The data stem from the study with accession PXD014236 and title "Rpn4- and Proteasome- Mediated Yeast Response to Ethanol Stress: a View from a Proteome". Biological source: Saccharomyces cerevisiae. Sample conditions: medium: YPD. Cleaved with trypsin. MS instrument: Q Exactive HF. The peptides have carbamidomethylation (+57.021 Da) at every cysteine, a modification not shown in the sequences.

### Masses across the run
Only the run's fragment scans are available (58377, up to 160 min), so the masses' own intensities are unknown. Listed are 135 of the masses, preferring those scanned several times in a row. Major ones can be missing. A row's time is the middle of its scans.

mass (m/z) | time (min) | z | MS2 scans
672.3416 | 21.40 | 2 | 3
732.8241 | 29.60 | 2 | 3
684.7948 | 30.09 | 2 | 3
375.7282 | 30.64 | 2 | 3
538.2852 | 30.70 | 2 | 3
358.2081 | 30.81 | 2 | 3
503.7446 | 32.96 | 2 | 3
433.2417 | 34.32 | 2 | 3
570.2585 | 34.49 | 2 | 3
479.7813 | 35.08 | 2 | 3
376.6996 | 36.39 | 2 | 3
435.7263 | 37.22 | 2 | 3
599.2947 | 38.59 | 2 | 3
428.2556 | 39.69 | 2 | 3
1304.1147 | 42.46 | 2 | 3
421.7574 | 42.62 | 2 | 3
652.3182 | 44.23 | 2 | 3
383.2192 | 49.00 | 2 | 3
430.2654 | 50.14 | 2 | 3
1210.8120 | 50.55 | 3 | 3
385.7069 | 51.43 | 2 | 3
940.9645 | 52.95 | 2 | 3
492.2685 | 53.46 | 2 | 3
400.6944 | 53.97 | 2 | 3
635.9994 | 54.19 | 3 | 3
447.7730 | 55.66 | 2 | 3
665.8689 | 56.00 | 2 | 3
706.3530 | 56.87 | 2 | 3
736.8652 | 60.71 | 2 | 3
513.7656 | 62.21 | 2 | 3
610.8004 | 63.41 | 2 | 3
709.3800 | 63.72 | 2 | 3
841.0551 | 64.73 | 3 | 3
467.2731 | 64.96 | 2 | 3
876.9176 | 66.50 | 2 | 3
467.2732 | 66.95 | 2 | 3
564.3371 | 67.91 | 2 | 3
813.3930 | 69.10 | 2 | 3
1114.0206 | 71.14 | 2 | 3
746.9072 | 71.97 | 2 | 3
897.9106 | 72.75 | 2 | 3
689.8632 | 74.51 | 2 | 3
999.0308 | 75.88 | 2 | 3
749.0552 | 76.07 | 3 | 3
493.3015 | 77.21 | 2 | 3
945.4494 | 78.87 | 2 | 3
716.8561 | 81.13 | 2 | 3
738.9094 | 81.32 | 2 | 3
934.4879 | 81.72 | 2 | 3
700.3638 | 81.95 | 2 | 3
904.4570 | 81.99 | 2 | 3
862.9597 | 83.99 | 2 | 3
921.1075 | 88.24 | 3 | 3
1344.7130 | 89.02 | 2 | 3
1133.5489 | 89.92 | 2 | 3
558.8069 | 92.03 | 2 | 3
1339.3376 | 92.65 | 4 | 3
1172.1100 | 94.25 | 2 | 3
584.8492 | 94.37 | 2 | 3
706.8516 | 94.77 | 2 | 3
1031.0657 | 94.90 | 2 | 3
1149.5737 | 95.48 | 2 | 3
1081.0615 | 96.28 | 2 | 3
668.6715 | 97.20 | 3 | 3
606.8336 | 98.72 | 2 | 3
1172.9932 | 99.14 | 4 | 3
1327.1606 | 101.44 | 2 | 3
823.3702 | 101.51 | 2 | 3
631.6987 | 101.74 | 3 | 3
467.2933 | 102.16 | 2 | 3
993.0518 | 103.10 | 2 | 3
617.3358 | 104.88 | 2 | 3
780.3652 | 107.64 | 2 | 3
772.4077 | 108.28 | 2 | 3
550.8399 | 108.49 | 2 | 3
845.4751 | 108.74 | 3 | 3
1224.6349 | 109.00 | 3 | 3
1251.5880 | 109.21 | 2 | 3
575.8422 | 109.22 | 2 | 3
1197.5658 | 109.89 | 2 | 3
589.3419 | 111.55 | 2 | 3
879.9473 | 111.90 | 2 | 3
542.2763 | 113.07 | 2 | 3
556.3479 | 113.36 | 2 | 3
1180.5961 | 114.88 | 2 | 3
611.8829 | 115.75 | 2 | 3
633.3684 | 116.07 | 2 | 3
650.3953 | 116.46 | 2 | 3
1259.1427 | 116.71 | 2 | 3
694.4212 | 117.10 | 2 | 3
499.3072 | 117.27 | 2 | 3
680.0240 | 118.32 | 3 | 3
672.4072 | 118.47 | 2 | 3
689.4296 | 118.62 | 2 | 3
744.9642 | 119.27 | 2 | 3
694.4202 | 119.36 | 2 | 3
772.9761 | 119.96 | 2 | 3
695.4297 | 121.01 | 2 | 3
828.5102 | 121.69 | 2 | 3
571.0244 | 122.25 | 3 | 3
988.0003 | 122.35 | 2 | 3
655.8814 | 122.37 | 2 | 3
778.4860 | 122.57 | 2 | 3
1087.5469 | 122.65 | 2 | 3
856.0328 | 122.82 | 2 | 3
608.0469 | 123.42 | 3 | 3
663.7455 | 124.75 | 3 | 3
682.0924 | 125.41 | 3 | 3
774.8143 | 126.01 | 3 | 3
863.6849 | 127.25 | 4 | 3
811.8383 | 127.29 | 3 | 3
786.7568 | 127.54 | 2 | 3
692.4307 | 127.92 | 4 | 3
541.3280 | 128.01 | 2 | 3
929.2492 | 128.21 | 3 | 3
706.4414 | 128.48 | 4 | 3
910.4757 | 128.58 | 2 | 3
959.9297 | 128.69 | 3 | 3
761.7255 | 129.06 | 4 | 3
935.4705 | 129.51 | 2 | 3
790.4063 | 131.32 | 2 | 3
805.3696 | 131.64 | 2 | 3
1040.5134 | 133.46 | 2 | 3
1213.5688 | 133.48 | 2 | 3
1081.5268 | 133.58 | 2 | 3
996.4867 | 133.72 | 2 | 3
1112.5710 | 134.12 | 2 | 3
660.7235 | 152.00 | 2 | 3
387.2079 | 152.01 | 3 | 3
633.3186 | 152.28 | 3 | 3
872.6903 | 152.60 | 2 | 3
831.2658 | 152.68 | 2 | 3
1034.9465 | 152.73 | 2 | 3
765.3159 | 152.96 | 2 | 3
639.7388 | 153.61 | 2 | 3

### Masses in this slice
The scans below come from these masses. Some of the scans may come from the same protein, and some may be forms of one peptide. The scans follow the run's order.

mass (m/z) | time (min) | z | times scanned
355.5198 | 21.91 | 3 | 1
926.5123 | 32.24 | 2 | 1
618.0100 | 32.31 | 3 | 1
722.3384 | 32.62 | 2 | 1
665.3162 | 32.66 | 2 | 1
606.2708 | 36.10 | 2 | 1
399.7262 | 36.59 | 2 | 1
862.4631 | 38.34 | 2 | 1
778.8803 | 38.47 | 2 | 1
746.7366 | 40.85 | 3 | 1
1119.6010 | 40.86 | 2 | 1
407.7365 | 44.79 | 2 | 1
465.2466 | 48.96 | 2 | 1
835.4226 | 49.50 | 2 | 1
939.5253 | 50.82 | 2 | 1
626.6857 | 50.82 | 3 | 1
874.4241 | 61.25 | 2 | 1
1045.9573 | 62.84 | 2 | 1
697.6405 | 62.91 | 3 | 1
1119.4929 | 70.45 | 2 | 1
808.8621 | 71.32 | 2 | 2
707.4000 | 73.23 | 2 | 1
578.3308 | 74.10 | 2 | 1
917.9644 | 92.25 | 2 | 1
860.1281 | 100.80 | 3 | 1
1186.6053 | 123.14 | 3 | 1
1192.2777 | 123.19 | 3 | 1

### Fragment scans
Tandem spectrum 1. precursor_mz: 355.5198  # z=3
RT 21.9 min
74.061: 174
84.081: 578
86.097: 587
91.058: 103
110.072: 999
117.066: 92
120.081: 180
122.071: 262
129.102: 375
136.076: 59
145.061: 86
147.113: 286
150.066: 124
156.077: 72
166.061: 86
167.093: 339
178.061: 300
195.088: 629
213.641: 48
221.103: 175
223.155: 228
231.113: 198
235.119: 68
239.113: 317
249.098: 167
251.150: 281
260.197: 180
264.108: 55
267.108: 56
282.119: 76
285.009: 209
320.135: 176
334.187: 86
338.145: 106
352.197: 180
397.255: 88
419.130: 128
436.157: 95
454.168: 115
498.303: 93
Best hit: GHSGDLTHLK
Conf.: 0.99
Marked peaks: y1++ 74.061; Imm-K-NH3 84.081; Imm-L/I 86.097; Imm-H 110.072; SG-CO internal 117.066; y1-H2O+ 129.102; SG internal 145.061; y1+ 147.113; a2+ 167.093; b2+ 195.088; TH-H2O internal 221.103; HL-CO internal 223.155; TH internal 239.113; HL internal 251.150; y2+ 260.197; b3-H2O+ 264.108; b3+ 282.119; LTH-H2O internal 334.187; LTH internal 352.197; y3+ 397.255; b5-H2O+ 436.157; b5+ 454.168; y4+ 498.303

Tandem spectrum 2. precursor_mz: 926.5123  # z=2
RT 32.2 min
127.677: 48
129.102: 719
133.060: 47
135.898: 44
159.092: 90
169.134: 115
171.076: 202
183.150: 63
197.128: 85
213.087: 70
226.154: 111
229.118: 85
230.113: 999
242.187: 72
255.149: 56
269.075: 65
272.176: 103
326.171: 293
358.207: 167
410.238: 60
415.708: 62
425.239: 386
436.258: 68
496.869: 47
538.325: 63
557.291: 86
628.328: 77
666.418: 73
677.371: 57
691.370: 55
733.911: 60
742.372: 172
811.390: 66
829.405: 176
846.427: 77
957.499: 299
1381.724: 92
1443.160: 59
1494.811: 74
Best hit: KAVEEANSKPVEVIKPN
Conf.: 0.99
Marked peaks: y1+ 133.060; PV-CO internal 169.134; PV internal 197.128; y2-NH3+ 213.087; KP internal 226.154; VE internal 229.118; y2+ 230.113; IK internal 242.187; PVE internal 326.171; y3+ 358.207; b4-H2O+ 410.238; PVEV internal 425.239; PVEVI internal 538.325; b5+ 557.291; b6+ 628.328; PVEVIK internal 666.418; b13++ 691.370; b7+ 742.372; b8-H2O+ 811.390; b8+ 829.405; b9+ 957.499; b13+ 1381.724; b14+ 1494.811

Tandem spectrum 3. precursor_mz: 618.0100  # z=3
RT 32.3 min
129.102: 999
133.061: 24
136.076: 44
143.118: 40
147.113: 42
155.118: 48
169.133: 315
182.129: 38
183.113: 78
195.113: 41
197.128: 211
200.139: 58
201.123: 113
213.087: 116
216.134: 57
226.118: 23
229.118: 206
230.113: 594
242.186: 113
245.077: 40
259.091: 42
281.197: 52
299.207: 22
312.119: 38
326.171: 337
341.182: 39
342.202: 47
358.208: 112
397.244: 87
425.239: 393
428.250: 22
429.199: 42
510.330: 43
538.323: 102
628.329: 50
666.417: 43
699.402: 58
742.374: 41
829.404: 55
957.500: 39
Same neutral mass as scan 2, in a different charge state and at about the same time. Shared peaks include scan 2's b6+, b7+, b8+, b9+, y1+, y2+ and y3+.
Best hit: KAVEEANSKPVEVIKPN
Conf.: 0.99
Marked peaks: y1+ 133.061; b2-H2O+ 182.129; b2-NH3+ 183.113; b2+ 200.139; y2-NH3+ 213.087; y2+ 230.113; b3-H2O+ 281.197; b3+ 299.207; PVE internal 326.171; y3-NH3+ 341.182; EVI internal 342.202; y3+ 358.208; PVEV internal 425.239; b4+ 428.250; AVEE internal 429.199; PVEVI internal 538.323; b6+ 628.329; PVEVIK internal 666.417; y6+ 699.402; b7+ 742.374; b8+ 829.404; b9+ 957.500

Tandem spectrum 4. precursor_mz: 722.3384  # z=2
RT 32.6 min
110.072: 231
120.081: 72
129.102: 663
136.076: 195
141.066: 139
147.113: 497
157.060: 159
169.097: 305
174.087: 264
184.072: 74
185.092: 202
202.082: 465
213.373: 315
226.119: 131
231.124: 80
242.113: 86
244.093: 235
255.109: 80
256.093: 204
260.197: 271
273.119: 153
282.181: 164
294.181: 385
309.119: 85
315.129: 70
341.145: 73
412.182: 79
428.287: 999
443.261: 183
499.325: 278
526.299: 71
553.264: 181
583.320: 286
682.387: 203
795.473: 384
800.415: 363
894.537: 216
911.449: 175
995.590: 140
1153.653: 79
Best hit: NSAGDAQGDEAPALK
Conf.: 0.99
Marked peaks: y1-H2O+ 129.102; y1+ 147.113; AP internal 169.097; a2+ 174.087; b2-H2O+ 184.072; b2+ 202.082; AGD internal 244.093; b3-H2O+ 255.109; b3-NH3+ 256.093; y2+ 260.197; b3+ 273.119; PAL internal 282.181; DAQ internal 315.129; y4+ 428.287; y5+ 499.325; y8+ 800.415; y9-NH3+ 911.449

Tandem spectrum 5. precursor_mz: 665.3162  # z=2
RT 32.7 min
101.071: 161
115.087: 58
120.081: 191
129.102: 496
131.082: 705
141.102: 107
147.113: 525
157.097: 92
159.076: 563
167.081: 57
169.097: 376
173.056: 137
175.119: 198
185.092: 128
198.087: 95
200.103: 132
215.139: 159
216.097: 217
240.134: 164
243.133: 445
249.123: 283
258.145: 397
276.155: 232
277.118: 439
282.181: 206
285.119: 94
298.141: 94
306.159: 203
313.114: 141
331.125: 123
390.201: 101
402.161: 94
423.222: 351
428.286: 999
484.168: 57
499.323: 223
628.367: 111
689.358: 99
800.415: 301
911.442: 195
Against scan 4, this peptide measures about 114.04 Da lighter. The peaks in common include that scan's y1+, y4+, y5+ and y8+. Shifted by that mass: that scan's b3+ to 159.076 (b2+ here).
Best hit: SAGDAQGDEAPALK
Conf.: 0.99
Marked peaks: Imm-Q 101.071; y1-H2O+ 129.102; a2+ 131.082; AP-CO internal 141.102; y1+ 147.113; b2+ 159.076; AP internal 169.097; GD internal 173.056; b3-H2O+ 198.087; AQ internal 200.103; b3+ 216.097; APA internal 240.134; PAL internal 282.181; EAP internal 298.141; b4-H2O+ 313.114; b4+ 331.125; b5+ 402.161; y4+ 428.286; y5+ 499.323; y6+ 628.367; y8+ 800.415; y9-NH3+ 911.442

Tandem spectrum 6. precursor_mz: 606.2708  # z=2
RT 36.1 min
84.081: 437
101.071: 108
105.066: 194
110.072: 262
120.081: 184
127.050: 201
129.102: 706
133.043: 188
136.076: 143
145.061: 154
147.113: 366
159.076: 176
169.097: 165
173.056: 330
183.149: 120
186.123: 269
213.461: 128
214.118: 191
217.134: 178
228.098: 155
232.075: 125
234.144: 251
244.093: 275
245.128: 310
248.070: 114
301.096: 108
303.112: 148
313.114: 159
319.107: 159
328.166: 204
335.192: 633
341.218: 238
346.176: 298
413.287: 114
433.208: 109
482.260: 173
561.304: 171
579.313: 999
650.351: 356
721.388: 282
Best hit: GDASCAAPFTSK
Conf.: 0.99
Marked peaks: Imm-K-NH3 84.081; Imm-F 120.081; y1-H2O+ 129.102; Imm-C(cam) 133.043; a2+ 145.061; y1+ 147.113; AS internal 159.076; AP internal 169.097; b2+ 173.056; PF-CO internal 217.134; CA internal 232.075; y2+ 234.144; b3+ 244.093; PF internal 245.128; SC internal 248.070; ASC-H2O internal 301.096; CAA internal 303.112; b4-H2O+ 313.114; ASC internal 319.107; PFT-H2O internal 328.166; y3+ 335.192; PFT internal 346.176; PFTS internal 433.208; y4+ 482.260; y5-H2O+ 561.304; y5+ 579.313; y6+ 650.351; y7+ 721.388

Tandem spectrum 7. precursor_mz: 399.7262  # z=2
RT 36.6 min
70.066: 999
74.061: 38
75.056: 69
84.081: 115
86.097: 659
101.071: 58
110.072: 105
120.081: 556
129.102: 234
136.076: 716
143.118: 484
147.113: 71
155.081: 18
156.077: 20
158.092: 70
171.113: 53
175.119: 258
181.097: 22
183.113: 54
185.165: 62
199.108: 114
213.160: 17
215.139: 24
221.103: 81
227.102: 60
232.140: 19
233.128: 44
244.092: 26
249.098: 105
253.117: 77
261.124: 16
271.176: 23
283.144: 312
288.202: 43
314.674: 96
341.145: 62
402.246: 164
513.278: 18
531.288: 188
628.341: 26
Best hit: GIPENLR
Conf.: 0.99
Marked peaks: Imm-P 70.066; Imm-L/I 86.097; a2+ 143.118; y1-NH3+ 158.092; b2+ 171.113; y1+ 175.119; PE-CO internal 199.108; PE internal 227.102; EN internal 244.092; y2-NH3+ 271.176; y2+ 288.202; y5++ 314.674; PEN internal 341.145; y3+ 402.246; y4-H2O+ 513.278; y4+ 531.288; y5+ 628.341

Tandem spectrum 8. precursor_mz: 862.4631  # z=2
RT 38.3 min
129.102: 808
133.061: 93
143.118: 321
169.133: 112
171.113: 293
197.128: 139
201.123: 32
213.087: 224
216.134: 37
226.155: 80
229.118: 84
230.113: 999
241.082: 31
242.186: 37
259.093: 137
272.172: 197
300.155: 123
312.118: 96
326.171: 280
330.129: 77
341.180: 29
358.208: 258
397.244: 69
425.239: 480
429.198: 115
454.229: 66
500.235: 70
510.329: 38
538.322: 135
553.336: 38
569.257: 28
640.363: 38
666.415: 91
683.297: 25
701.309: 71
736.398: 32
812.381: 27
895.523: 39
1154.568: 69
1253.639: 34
Relative to scan 3, the neutral mass is about 128.10 Da lighter. The peaks in common include scan 3's y1+, y2+ and y3+. Moved by the same mass: that scan's b3+ to 171.113 (b2+ here), b4+ to 300.155 (b3+ here), b6+ to 500.235 (b5+ here), b8+ to 701.309 (b7+ here).
Best hit: AVEEANSKPVEVIKPN
Conf.: 0.99
Marked peaks: y1+ 133.061; a2+ 143.118; PV-CO internal 169.133; b2+ 171.113; PV internal 197.128; VE-CO internal 201.123; y2-NH3+ 213.087; SK internal 216.134; KP internal 226.155; VE internal 229.118; y2+ 230.113; EE-H2O internal 241.082; IK internal 242.186; EE internal 259.093; b3+ 300.155; EEA-H2O internal 312.118; PVE internal 326.171; EEA internal 330.129; y3-NH3+ 341.180; y3+ 358.208; PVEV internal 425.239; b4+ 429.198; b5+ 500.235; PVEVI internal 538.322; y5-NH3+ 553.336; PVEVIK internal 666.415; b7-H2O+ 683.297; b7+ 701.309; b8-NH3+ 812.381; y8+ 895.523; b11+ 1154.568; b12+ 1253.639

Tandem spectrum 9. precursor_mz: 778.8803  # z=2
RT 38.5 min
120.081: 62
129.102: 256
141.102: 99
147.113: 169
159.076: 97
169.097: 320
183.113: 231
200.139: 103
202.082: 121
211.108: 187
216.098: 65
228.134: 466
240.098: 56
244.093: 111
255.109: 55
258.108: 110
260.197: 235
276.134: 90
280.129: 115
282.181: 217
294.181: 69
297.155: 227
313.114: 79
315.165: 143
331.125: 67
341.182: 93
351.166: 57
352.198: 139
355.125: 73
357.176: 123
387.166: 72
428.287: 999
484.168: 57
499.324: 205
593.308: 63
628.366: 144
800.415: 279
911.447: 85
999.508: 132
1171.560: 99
Relative to scan 4, this peptide measures about 113.08 Da heavier. The peaks in common include that scan's y1+, y2+, y4+, y5+ and y8+. Moved by the same mass: scan 4's b2+ to 315.165 (b3+ here).
Best hit: LNSAGDAQGDEAPALK
Conf.: 0.99
Marked peaks: y1-H2O+ 129.102; AP-CO internal 141.102; y1+ 147.113; SA internal 159.076; AP internal 169.097; a2+ 200.139; NS internal 202.082; b2-NH3+ 211.108; SAG internal 216.098; b2+ 228.134; AGD internal 244.093; y2+ 260.197; PAL internal 282.181; b3-H2O+ 297.155; b3+ 315.165; SAGD internal 331.125; y4+ 428.287; y5+ 499.324; y6+ 628.366; y8+ 800.415; y9-NH3+ 911.447; y10+ 999.508; y12+ 1171.560

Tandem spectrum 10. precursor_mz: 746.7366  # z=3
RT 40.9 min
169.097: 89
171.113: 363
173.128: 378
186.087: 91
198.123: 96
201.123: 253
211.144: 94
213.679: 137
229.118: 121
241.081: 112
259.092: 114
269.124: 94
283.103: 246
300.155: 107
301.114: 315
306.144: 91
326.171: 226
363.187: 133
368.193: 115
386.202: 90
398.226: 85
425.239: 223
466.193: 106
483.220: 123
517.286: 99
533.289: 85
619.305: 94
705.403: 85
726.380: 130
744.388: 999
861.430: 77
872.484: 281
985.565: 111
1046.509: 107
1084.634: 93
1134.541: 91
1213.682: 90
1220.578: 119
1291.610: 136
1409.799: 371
Against scan 8, this peptide measures about 514.28 Da heavier. Recurring here: that scan's b2+ and b3+. Moved by the same mass: that scan's y2+ to 744.388 (y7+ here), y3+ to 872.484 (y8+ here), y8+ to 1409.799 (y13+ here).
Best hit: AVEEANSKPVEVIKPNGLSEK
Conf.: 0.99
Marked peaks: b2+ 171.113; LS-CO internal 173.128; AN internal 186.087; LS internal 201.123; VE internal 229.118; EE-H2O internal 241.081; EE internal 259.092; PNG internal 269.124; b3+ 300.155; PVE internal 326.171; y3+ 363.187; PVEV internal 425.239; y5+ 533.289; y13++ 705.403; y7-H2O+ 726.380; y7+ 744.388; y8+ 872.484; y9+ 985.565; y10+ 1084.634; y11+ 1213.682; y13+ 1409.799

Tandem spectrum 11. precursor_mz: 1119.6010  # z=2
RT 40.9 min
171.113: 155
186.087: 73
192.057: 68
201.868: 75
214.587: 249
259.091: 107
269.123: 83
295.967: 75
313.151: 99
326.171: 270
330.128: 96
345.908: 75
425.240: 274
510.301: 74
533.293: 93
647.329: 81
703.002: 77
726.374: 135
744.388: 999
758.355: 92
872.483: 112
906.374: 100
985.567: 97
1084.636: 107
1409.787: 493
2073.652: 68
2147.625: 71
Same neutral mass as scan 10, at another charge and at about the same time. The peaks in common include that scan's b2+, y5+, y7+, y8+, y9+, y10+ and y13+.
Best hit: AVEEANSKPVEVIKPNGLSEK
Conf.: 0.90
Marked peaks: b2+ 171.113; AN internal 186.087; EE internal 259.091; PNG internal 269.123; PVE internal 326.171; EEA internal 330.128; PVEV internal 425.240; y5+ 533.293; y6+ 647.329; y7-H2O+ 726.374; y7+ 744.388; y8+ 872.483; y9+ 985.567; y10+ 1084.636; y13+ 1409.787

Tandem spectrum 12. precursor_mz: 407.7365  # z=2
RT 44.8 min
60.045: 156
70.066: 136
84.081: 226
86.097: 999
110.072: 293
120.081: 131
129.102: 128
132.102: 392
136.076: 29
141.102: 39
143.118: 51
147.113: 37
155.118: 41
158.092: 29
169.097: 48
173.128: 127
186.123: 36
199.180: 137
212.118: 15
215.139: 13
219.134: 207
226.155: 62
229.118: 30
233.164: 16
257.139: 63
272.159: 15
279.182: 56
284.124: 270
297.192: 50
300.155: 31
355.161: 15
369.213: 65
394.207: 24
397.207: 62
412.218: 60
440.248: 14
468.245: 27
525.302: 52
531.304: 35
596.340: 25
Best hit: KPADLASL
Conf.: 0.99
Marked peaks: Imm-S 60.045; Imm-P 70.066; Imm-K-NH3 84.081; Imm-L/I 86.097; y1+ 132.102; PA-CO internal 141.102; PA internal 169.097; y2+ 219.134; b2+ 226.155; DL internal 229.118; y3-H2O+ 272.159; b3-H2O+ 279.182; PAD internal 284.124; b3+ 297.192; ADL internal 300.155; b4-H2O+ 394.207; PADL internal 397.207; b4+ 412.218; PADLA internal 468.245; b5+ 525.302; b6+ 596.340

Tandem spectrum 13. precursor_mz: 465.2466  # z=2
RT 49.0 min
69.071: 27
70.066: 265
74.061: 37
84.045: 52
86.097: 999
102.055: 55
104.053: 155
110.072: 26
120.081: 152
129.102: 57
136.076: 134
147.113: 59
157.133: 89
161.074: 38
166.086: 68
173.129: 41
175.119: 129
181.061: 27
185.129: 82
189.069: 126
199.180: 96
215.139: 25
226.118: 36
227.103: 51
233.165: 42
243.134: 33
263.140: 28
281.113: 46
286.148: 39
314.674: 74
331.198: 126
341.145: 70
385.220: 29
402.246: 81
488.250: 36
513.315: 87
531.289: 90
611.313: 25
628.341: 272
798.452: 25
Relative to scan 7, the neutral mass is about 131.04 Da heavier. Shared peaks include that scan's y1+, y3+, y4+, y5+ and y5++.
Best hit: MGIPENLR
Conf.: 0.99
Marked peaks: Imm-P 70.066; Imm-E-H2O 84.045; Imm-L/I 86.097; Imm-E 102.055; Imm-M 104.053; a2+ 161.074; y1+ 175.119; b2+ 189.069; PE internal 227.103; y5++ 314.674; PEN internal 341.145; y3-NH3+ 385.220; y3+ 402.246; y4+ 531.289; y5-NH3+ 611.313; y5+ 628.341; y7+ 798.452

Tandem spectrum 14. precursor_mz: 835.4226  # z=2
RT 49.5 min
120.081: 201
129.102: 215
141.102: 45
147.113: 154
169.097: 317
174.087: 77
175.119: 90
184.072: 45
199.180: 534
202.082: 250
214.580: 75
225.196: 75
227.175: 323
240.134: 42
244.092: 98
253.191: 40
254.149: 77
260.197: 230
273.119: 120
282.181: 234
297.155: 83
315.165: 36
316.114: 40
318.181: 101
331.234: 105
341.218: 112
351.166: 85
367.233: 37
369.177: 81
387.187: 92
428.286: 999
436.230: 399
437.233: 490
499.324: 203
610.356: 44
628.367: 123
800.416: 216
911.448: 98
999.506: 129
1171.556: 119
Relative to scan 9, this peptide measures about 113.08 Da heavier. The peaks in common include that scan's y1+, y2+, y4+, y5+, y6+, y8+, y10+ and y12+. Shifted by that mass: scan 9's b2+ to 341.218 (b3+ here).
Best hit: LLNSAGDAQGDEAPALK
Conf.: 0.99
Marked peaks: y1-H2O+ 129.102; AP-CO internal 141.102; y1+ 147.113; AP internal 169.097; NS-CO internal 174.087; NS-H2O internal 184.072; a2+ 199.180; NS internal 202.082; b2+ 227.175; APA internal 240.134; AGD internal 244.092; y2+ 260.197; NSA internal 273.119; PAL internal 282.181; LNS-H2O internal 297.155; LNS internal 315.165; DEA internal 316.114; y3+ 331.234; b3+ 341.218; EAPA internal 369.177; y4+ 428.286; y5+ 499.324; y6-H2O+ 610.356; y6+ 628.367; y8+ 800.416; y9-NH3+ 911.448; y10+ 999.506; y12+ 1171.556

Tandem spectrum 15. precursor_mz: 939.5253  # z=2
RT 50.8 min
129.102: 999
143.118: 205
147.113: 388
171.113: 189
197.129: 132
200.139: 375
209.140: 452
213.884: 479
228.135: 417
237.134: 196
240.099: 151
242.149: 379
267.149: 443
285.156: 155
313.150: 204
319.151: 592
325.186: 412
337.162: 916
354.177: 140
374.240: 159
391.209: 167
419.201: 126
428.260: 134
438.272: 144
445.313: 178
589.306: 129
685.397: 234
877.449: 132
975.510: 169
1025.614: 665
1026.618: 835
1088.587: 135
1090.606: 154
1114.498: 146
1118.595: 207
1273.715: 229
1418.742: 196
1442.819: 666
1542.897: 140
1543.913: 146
Best hit: QAHVGIALLNGTEEGLKK
Conf.: 0.90
Marked peaks: y1-H2O+ 129.102; y1+ 147.113; GIA internal 242.149; LNG internal 285.156; b3-H2O+ 319.151; b3+ 337.162; b4-NH3+ 419.201; y4+ 445.313; b6-NH3+ 589.306; y9+ 975.510; y10+ 1088.587; y14+ 1442.819

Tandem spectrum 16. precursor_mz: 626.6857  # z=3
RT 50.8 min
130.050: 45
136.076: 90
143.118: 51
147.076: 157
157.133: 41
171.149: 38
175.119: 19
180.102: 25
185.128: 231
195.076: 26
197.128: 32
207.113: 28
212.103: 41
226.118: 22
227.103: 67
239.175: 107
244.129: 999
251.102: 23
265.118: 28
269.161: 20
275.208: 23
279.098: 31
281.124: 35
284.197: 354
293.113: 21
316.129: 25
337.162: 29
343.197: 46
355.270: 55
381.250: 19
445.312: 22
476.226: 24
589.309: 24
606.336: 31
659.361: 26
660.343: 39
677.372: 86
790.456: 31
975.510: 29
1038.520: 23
The same neutral mass as scan 15, in a different charge state and at about the same time. Recurring here: scan 15's b3+, y4+ and y9+.
Best hit: QAHVGIALLNGTEEGLKK
Conf.: 0.90
Marked peaks: y2+ 275.208; b3+ 337.162; y6-H2O++ 343.197; y4+ 445.312; b5-NH3+ 476.226; b6-NH3+ 589.309; b6+ 606.336; b7-H2O+ 659.361; b7-NH3+ 660.343; b7+ 677.372; b8+ 790.456; y9+ 975.510

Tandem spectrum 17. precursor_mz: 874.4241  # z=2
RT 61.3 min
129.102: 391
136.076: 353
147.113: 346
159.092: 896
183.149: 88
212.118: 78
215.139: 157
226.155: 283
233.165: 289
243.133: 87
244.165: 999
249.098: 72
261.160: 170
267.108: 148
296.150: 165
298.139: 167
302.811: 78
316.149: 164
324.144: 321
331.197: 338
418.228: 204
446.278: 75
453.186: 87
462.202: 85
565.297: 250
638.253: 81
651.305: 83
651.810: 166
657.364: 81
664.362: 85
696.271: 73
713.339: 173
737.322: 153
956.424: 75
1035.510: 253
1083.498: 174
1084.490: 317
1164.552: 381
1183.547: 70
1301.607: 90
Best hit: FLWHENEQVFSSPK
Conf.: 0.99
Marked peaks: y1-H2O+ 129.102; y1+ 147.113; Imm-W 159.092; y2-H2O+ 226.155; a2+ 233.165; y2+ 244.165; HE-H2O internal 249.098; b2+ 261.160; HE internal 267.108; WH-CO internal 296.150; WH internal 324.144; y3+ 331.197; y4+ 418.228; WHE internal 453.186; y5+ 565.297; y11++ 651.305; y6+ 664.362; b5+ 713.339; b7+ 956.424; y9+ 1035.510; b8+ 1084.490; y10+ 1164.552; b9+ 1183.547; y11+ 1301.607

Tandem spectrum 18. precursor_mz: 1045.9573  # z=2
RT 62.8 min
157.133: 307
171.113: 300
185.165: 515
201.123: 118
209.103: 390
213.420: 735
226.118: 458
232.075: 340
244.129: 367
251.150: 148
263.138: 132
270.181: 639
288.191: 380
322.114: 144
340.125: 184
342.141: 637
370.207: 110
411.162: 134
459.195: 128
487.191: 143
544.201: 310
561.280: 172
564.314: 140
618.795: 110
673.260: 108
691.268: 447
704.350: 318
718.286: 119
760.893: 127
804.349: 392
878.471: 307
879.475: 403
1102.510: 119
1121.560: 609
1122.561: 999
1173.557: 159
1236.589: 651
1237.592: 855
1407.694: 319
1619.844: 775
Best hit: ACDKNEEAAANILFSDHAD
Conf.: 0.90
Marked peaks: b2+ 232.075; y3+ 342.141; y5+ 544.201; y6-H2O+ 673.260; y6+ 691.268; b6+ 718.286; y7+ 804.349; y10+ 1102.510; y11+ 1173.557

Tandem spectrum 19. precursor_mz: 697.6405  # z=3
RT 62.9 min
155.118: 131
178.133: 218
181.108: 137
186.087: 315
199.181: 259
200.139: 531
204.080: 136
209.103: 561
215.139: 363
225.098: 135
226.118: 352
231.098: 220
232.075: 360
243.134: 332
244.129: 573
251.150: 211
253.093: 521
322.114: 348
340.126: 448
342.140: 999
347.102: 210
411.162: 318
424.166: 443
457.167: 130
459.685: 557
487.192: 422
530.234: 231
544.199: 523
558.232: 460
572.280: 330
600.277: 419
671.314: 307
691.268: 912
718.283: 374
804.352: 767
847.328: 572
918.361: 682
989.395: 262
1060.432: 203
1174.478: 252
The same neutral mass as scan 18, at another charge and at about the same time. Shared peaks include that scan's b2+, b6+, y3+, y5+, y6+ and y7+.
Best hit: ACDKNEEAAANILFSDHAD
Conf.: 0.99
Marked peaks: HA-CO internal 181.108; AN internal 186.087; a2+ 204.080; HA internal 209.103; DH-CO internal 225.098; b2+ 232.075; DK internal 244.129; DH internal 253.093; SDH-H2O internal 322.114; SDH internal 340.126; y3+ 342.140; b3+ 347.102; SDHA internal 411.162; b7++ 424.166; y4+ 457.167; b8++ 459.685; FSDH internal 487.192; y5+ 544.199; y6+ 691.268; b6+ 718.283; y7+ 804.352; b7+ 847.328; b8+ 918.361; b9+ 989.395; b10+ 1060.432; b11+ 1174.478

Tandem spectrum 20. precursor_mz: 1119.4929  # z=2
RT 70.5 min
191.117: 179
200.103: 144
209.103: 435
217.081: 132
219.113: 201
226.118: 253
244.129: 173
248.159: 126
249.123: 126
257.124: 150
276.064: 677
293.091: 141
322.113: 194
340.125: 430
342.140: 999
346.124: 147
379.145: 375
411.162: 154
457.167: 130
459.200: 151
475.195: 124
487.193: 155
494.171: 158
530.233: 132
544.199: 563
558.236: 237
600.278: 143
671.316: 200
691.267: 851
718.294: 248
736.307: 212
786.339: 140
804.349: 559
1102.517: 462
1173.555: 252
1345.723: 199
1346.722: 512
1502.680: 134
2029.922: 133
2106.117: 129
Relative to scan 18, this peptide measures about 147.07 Da heavier. The peaks in common include scan 18's y3+, y5+, y6+, y7+, y10+ and y11+. Shifted by that mass: that scan's b2+ to 379.145 (b3+ here).
Best hit: FACDKNEEAAANILFSDHAD
Conf.: 0.99
Marked peaks: a2+ 191.117; HA internal 209.103; b2+ 219.113; DK internal 244.129; AAN internal 257.124; CD internal 276.064; SDH-H2O internal 322.113; SDH internal 340.125; y3+ 342.140; b3+ 379.145; SDHA internal 411.162; y4+ 457.167; ACDK internal 475.195; FSDH internal 487.193; b4+ 494.171; y5+ 544.199; y6+ 691.267; b6-H2O+ 718.294; b6+ 736.307; y7-H2O+ 786.339; y7+ 804.349; y10+ 1102.517; y11+ 1173.555; y14+ 1502.680

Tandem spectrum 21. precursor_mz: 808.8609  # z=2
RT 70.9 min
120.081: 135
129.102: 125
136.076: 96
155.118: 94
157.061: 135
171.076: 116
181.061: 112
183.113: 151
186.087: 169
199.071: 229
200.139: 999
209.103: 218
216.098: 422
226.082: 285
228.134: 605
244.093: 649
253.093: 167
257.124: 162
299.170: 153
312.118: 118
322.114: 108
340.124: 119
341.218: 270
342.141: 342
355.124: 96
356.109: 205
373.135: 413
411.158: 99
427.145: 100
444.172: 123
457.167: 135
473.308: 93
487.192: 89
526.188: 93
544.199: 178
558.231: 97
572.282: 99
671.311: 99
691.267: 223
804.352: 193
Relative to scan 19, the neutral mass is about 474.19 Da lighter. The peaks in common include scan 19's y3+, y4+, y5+, y6+ and y7+. Shifted by that mass: scan 19's b6+ to 244.093 (b2+ here), b7+ to 373.135 (b3+ here), b8+ to 444.172 (b4+ here).
Best hit: NEEAAANILFSDHAD
Conf.: 0.99
Marked peaks: Imm-F 120.081; AN internal 186.087; NI-CO internal 200.139; HA internal 209.103; a2+ 216.098; b2-H2O+ 226.082; NI internal 228.134; b2+ 244.093; DH internal 253.093; AAN internal 257.124; ANI internal 299.170; SDH-H2O internal 322.114; SDH internal 340.124; NIL internal 341.218; y3+ 342.141; b3-H2O+ 355.124; b3-NH3+ 356.109; b3+ 373.135; b4-NH3+ 427.145; b4+ 444.172; y4+ 457.167; FSDH internal 487.192; y5-H2O+ 526.188; y5+ 544.199; y6+ 691.267; y7+ 804.352

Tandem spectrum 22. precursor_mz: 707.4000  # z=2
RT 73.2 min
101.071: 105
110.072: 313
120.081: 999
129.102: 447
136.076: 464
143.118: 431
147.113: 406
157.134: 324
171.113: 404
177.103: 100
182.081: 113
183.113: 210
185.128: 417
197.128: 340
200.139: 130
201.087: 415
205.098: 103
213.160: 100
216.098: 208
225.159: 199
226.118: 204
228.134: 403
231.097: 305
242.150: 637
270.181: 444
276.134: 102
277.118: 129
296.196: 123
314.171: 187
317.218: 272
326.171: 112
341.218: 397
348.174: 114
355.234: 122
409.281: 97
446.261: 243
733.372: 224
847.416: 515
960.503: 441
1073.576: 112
Best hit: VGIALLNGTEEGLK
Conf.: 0.99
Marked peaks: a2+ 129.102; y1+ 147.113; GIA internal 242.150; b3+ 270.181; y3+ 317.218; b4+ 341.218; GIAL internal 355.234; y4+ 446.261; y7+ 733.372; y8+ 847.416; y9+ 960.503; y10+ 1073.576

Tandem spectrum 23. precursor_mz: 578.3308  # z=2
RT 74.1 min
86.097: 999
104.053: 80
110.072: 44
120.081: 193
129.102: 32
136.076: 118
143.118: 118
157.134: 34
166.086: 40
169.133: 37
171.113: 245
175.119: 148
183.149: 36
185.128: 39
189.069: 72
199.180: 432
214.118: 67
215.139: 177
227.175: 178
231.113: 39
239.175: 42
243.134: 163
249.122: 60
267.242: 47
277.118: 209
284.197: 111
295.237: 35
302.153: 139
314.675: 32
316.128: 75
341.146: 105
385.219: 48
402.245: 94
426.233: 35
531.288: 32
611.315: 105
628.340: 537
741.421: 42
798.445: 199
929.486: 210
Relative to scan 13, the neutral mass is about 226.17 Da heavier. Recurring here: that scan's y1+, y3+, y4+, y5+, y5++ and y7+.
Best hit: LLMGIPENLR
Conf.: 0.99
Marked peaks: Imm-L/I 86.097; Imm-M 104.053; GI-CO internal 143.118; GI internal 171.113; y1+ 175.119; MG internal 189.069; a2+ 199.180; b2+ 227.175; LMG internal 302.153; y5++ 314.675; PEN internal 341.146; y3-NH3+ 385.219; y3+ 402.245; y4+ 531.288; y5-NH3+ 611.315; y5+ 628.340; y6+ 741.421; y7+ 798.445; y8+ 929.486

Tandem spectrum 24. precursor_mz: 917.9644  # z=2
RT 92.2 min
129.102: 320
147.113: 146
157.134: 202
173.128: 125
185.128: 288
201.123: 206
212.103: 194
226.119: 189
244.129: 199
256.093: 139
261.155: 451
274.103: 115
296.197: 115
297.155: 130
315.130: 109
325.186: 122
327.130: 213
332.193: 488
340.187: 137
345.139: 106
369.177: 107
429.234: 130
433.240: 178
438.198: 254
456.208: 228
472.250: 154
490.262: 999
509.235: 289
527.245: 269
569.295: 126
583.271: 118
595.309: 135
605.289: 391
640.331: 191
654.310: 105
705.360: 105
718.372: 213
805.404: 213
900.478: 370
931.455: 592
Best hit: ALASATEFLPELNEAMK
Conf.: 0.70
Lower-ranked matches: anything else (confidence 0.30)
Marked peaks: y1-H2O+ 129.102; y1+ 147.113; a2+ 157.134; b2+ 185.128; b4-H2O+ 325.186; y6+ 705.360; y8+ 931.455

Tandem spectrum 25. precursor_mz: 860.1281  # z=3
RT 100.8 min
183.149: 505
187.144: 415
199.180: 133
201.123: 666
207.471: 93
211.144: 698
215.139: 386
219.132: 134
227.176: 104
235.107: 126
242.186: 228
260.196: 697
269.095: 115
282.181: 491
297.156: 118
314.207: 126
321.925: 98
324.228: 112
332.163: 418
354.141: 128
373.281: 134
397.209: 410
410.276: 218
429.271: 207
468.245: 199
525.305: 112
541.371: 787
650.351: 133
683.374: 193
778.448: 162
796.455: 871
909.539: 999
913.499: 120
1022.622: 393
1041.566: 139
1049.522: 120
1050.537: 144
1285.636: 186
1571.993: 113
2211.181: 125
Best hit: KPADLASLLLNSAGDAQGDEAPALKL
Conf.: 0.90
Marked peaks: y3++ 187.144; LL-CO internal 199.180; SL internal 201.123; LL internal 227.176; y2-H2O+ 242.186; y2+ 260.196; PAL internal 282.181; SLL internal 314.207; y3+ 373.281; PADL internal 397.209; PALK internal 410.276; PADLA internal 468.245; b5+ 525.305; y5+ 541.371; b7+ 683.374; b8-H2O+ 778.448; b8+ 796.455; b9+ 909.539; y9+ 913.499; b10+ 1022.622; y10+ 1041.566

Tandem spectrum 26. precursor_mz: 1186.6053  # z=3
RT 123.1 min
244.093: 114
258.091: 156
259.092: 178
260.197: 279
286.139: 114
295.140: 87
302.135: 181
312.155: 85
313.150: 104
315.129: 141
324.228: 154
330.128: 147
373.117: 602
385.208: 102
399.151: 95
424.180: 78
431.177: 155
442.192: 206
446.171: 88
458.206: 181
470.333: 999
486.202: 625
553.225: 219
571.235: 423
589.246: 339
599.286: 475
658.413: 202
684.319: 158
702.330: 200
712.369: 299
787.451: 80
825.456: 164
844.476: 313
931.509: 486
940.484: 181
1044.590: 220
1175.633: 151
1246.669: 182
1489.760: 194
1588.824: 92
Best hit: TAEESAIPCDLILLDGSAIVNEAMLSGESTPLLK
Conf.: 0.90
Marked peaks: NE internal 244.093; PC internal 258.091; EE internal 259.092; y2+ 260.197; LDG internal 286.139; b3+ 302.135; NEA internal 315.129; PLL internal 324.228; AEE internal 330.128; PCD internal 373.117; b4+ 431.177; NEAM internal 446.171; y4+ 470.333; IPCD internal 486.202; b6-H2O+ 571.235; b6+ 589.246; PCDLI internal 599.286; y6+ 658.413; b7-H2O+ 684.319; b7+ 702.330; PCDLIL internal 712.369; y7+ 787.451; y8+ 844.476; y9+ 931.509; y10+ 1044.590; y11+ 1175.633; y12+ 1246.669; y14+ 1489.760; y15+ 1588.824

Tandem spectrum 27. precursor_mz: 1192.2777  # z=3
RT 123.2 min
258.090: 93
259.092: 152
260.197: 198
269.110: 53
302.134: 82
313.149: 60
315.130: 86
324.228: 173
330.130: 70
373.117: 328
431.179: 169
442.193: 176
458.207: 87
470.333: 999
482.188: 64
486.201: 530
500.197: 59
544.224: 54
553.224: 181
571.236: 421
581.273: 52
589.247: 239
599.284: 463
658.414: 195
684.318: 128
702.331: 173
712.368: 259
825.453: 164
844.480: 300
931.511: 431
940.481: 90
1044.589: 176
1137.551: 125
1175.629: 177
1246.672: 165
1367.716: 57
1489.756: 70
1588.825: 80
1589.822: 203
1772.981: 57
Best hit: TAEESAIP[+15.9949]CDLILLDGSAIVNEAMLSGESTPLLK selected as M+1
Conf.: 0.90
Marked peaks: EE internal 259.092; y2+ 260.197; b3+ 302.134; NEA internal 315.130; PLL internal 324.228; AEE internal 330.130; b4+ 431.179; AIP[+15.9949]C internal 458.207; y4+ 470.333; b5-H2O+ 500.197; b6-H2O+ 571.236; b6+ 589.247; y6+ 658.414; b7-H2O+ 684.318; b7+ 702.331; y8+ 844.480; y9+ 931.511; y10+ 1044.589; y11+ 1175.629; y12+ 1246.672; y14+ 1489.756; y15+ 1588.825; y15+ iso1 1589.822

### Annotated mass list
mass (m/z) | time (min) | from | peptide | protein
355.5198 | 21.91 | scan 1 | GHSGDLTHLK | SPF1
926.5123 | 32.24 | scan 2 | KAVEEANSKPVEVIKPN | SPF1
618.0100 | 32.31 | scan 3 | KAVEEANSKPVEVIKPN | SPF1
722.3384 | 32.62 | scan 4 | NSAGDAQGDEAPALK | SPF1
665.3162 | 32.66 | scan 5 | SAGDAQGDEAPALK | SPF1
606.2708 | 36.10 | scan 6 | GDASCAAPFTSK | SPF1
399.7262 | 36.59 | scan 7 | GIPENLR | RAD23
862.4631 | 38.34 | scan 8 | AVEEANSKPVEVIKPN | SPF1
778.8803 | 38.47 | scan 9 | LNSAGDAQGDEAPALK | SPF1
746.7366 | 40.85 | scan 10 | AVEEANSKPVEVIKPNGLSEK | SPF1
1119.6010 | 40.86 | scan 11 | AVEEANSKPVEVIKPNGLSEK | SPF1
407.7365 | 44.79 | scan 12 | KPADLASL | SPF1
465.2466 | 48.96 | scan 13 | MGIPENLR | RAD23
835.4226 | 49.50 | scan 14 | LLNSAGDAQGDEAPALK | SPF1
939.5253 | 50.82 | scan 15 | QAHVGIALLNGTEEGLKK | SPF1
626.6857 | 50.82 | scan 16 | QAHVGIALLNGTEEGLKK | SPF1
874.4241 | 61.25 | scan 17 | FLWHENEQVFSSPK | SPF1
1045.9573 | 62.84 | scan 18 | ACDKNEEAAANILFSDHAD | RAD23
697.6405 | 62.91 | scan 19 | ACDKNEEAAANILFSDHAD | RAD23
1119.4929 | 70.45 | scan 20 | FACDKNEEAAANILFSDHAD | RAD23
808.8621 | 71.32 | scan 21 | NEEAAANILFSDHAD | RAD23
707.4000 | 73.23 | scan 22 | VGIALLNGTEEGLK | SPF1
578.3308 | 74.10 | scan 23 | LLMGIPENLR | RAD23
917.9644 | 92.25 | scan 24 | ALASATEFLPELNEAMK (uncertain) | SPF1, if the peptide is right
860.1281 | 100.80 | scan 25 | KPADLASLLLNSAGDAQGDEAPALKL | SPF1
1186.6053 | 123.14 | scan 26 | TAEESAIPCDLILLDGSAIVNEAMLSGESTPLLK | SPF1
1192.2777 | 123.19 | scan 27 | TAEESAIP[+15.9949]CDLILLDGSAIVNEAMLSGESTPLLK selected as M+1 | SPF1

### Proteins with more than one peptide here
- Scans 1, 2, 3, 4, 5, 6, 8, 9, 10, 11, 12, 14, 15, 16, 17, 22, 25, 26 and 27: 15 peptides of Endoplasmic reticulum transmembrane helix translocase (SPF1, P39986). These scans cover residues 135-148, 165-174, 283-316, 826-843 and 908-967 of its 1215 residues. Scan 24 may belong here too.
- Scans 7, 13, 18, 19, 20, 21 and 23: 6 peptides of UV excision repair protein RAD23 (RAD23, P32628). These scans cover residues 183-192 and 379-398 of its 398 residues.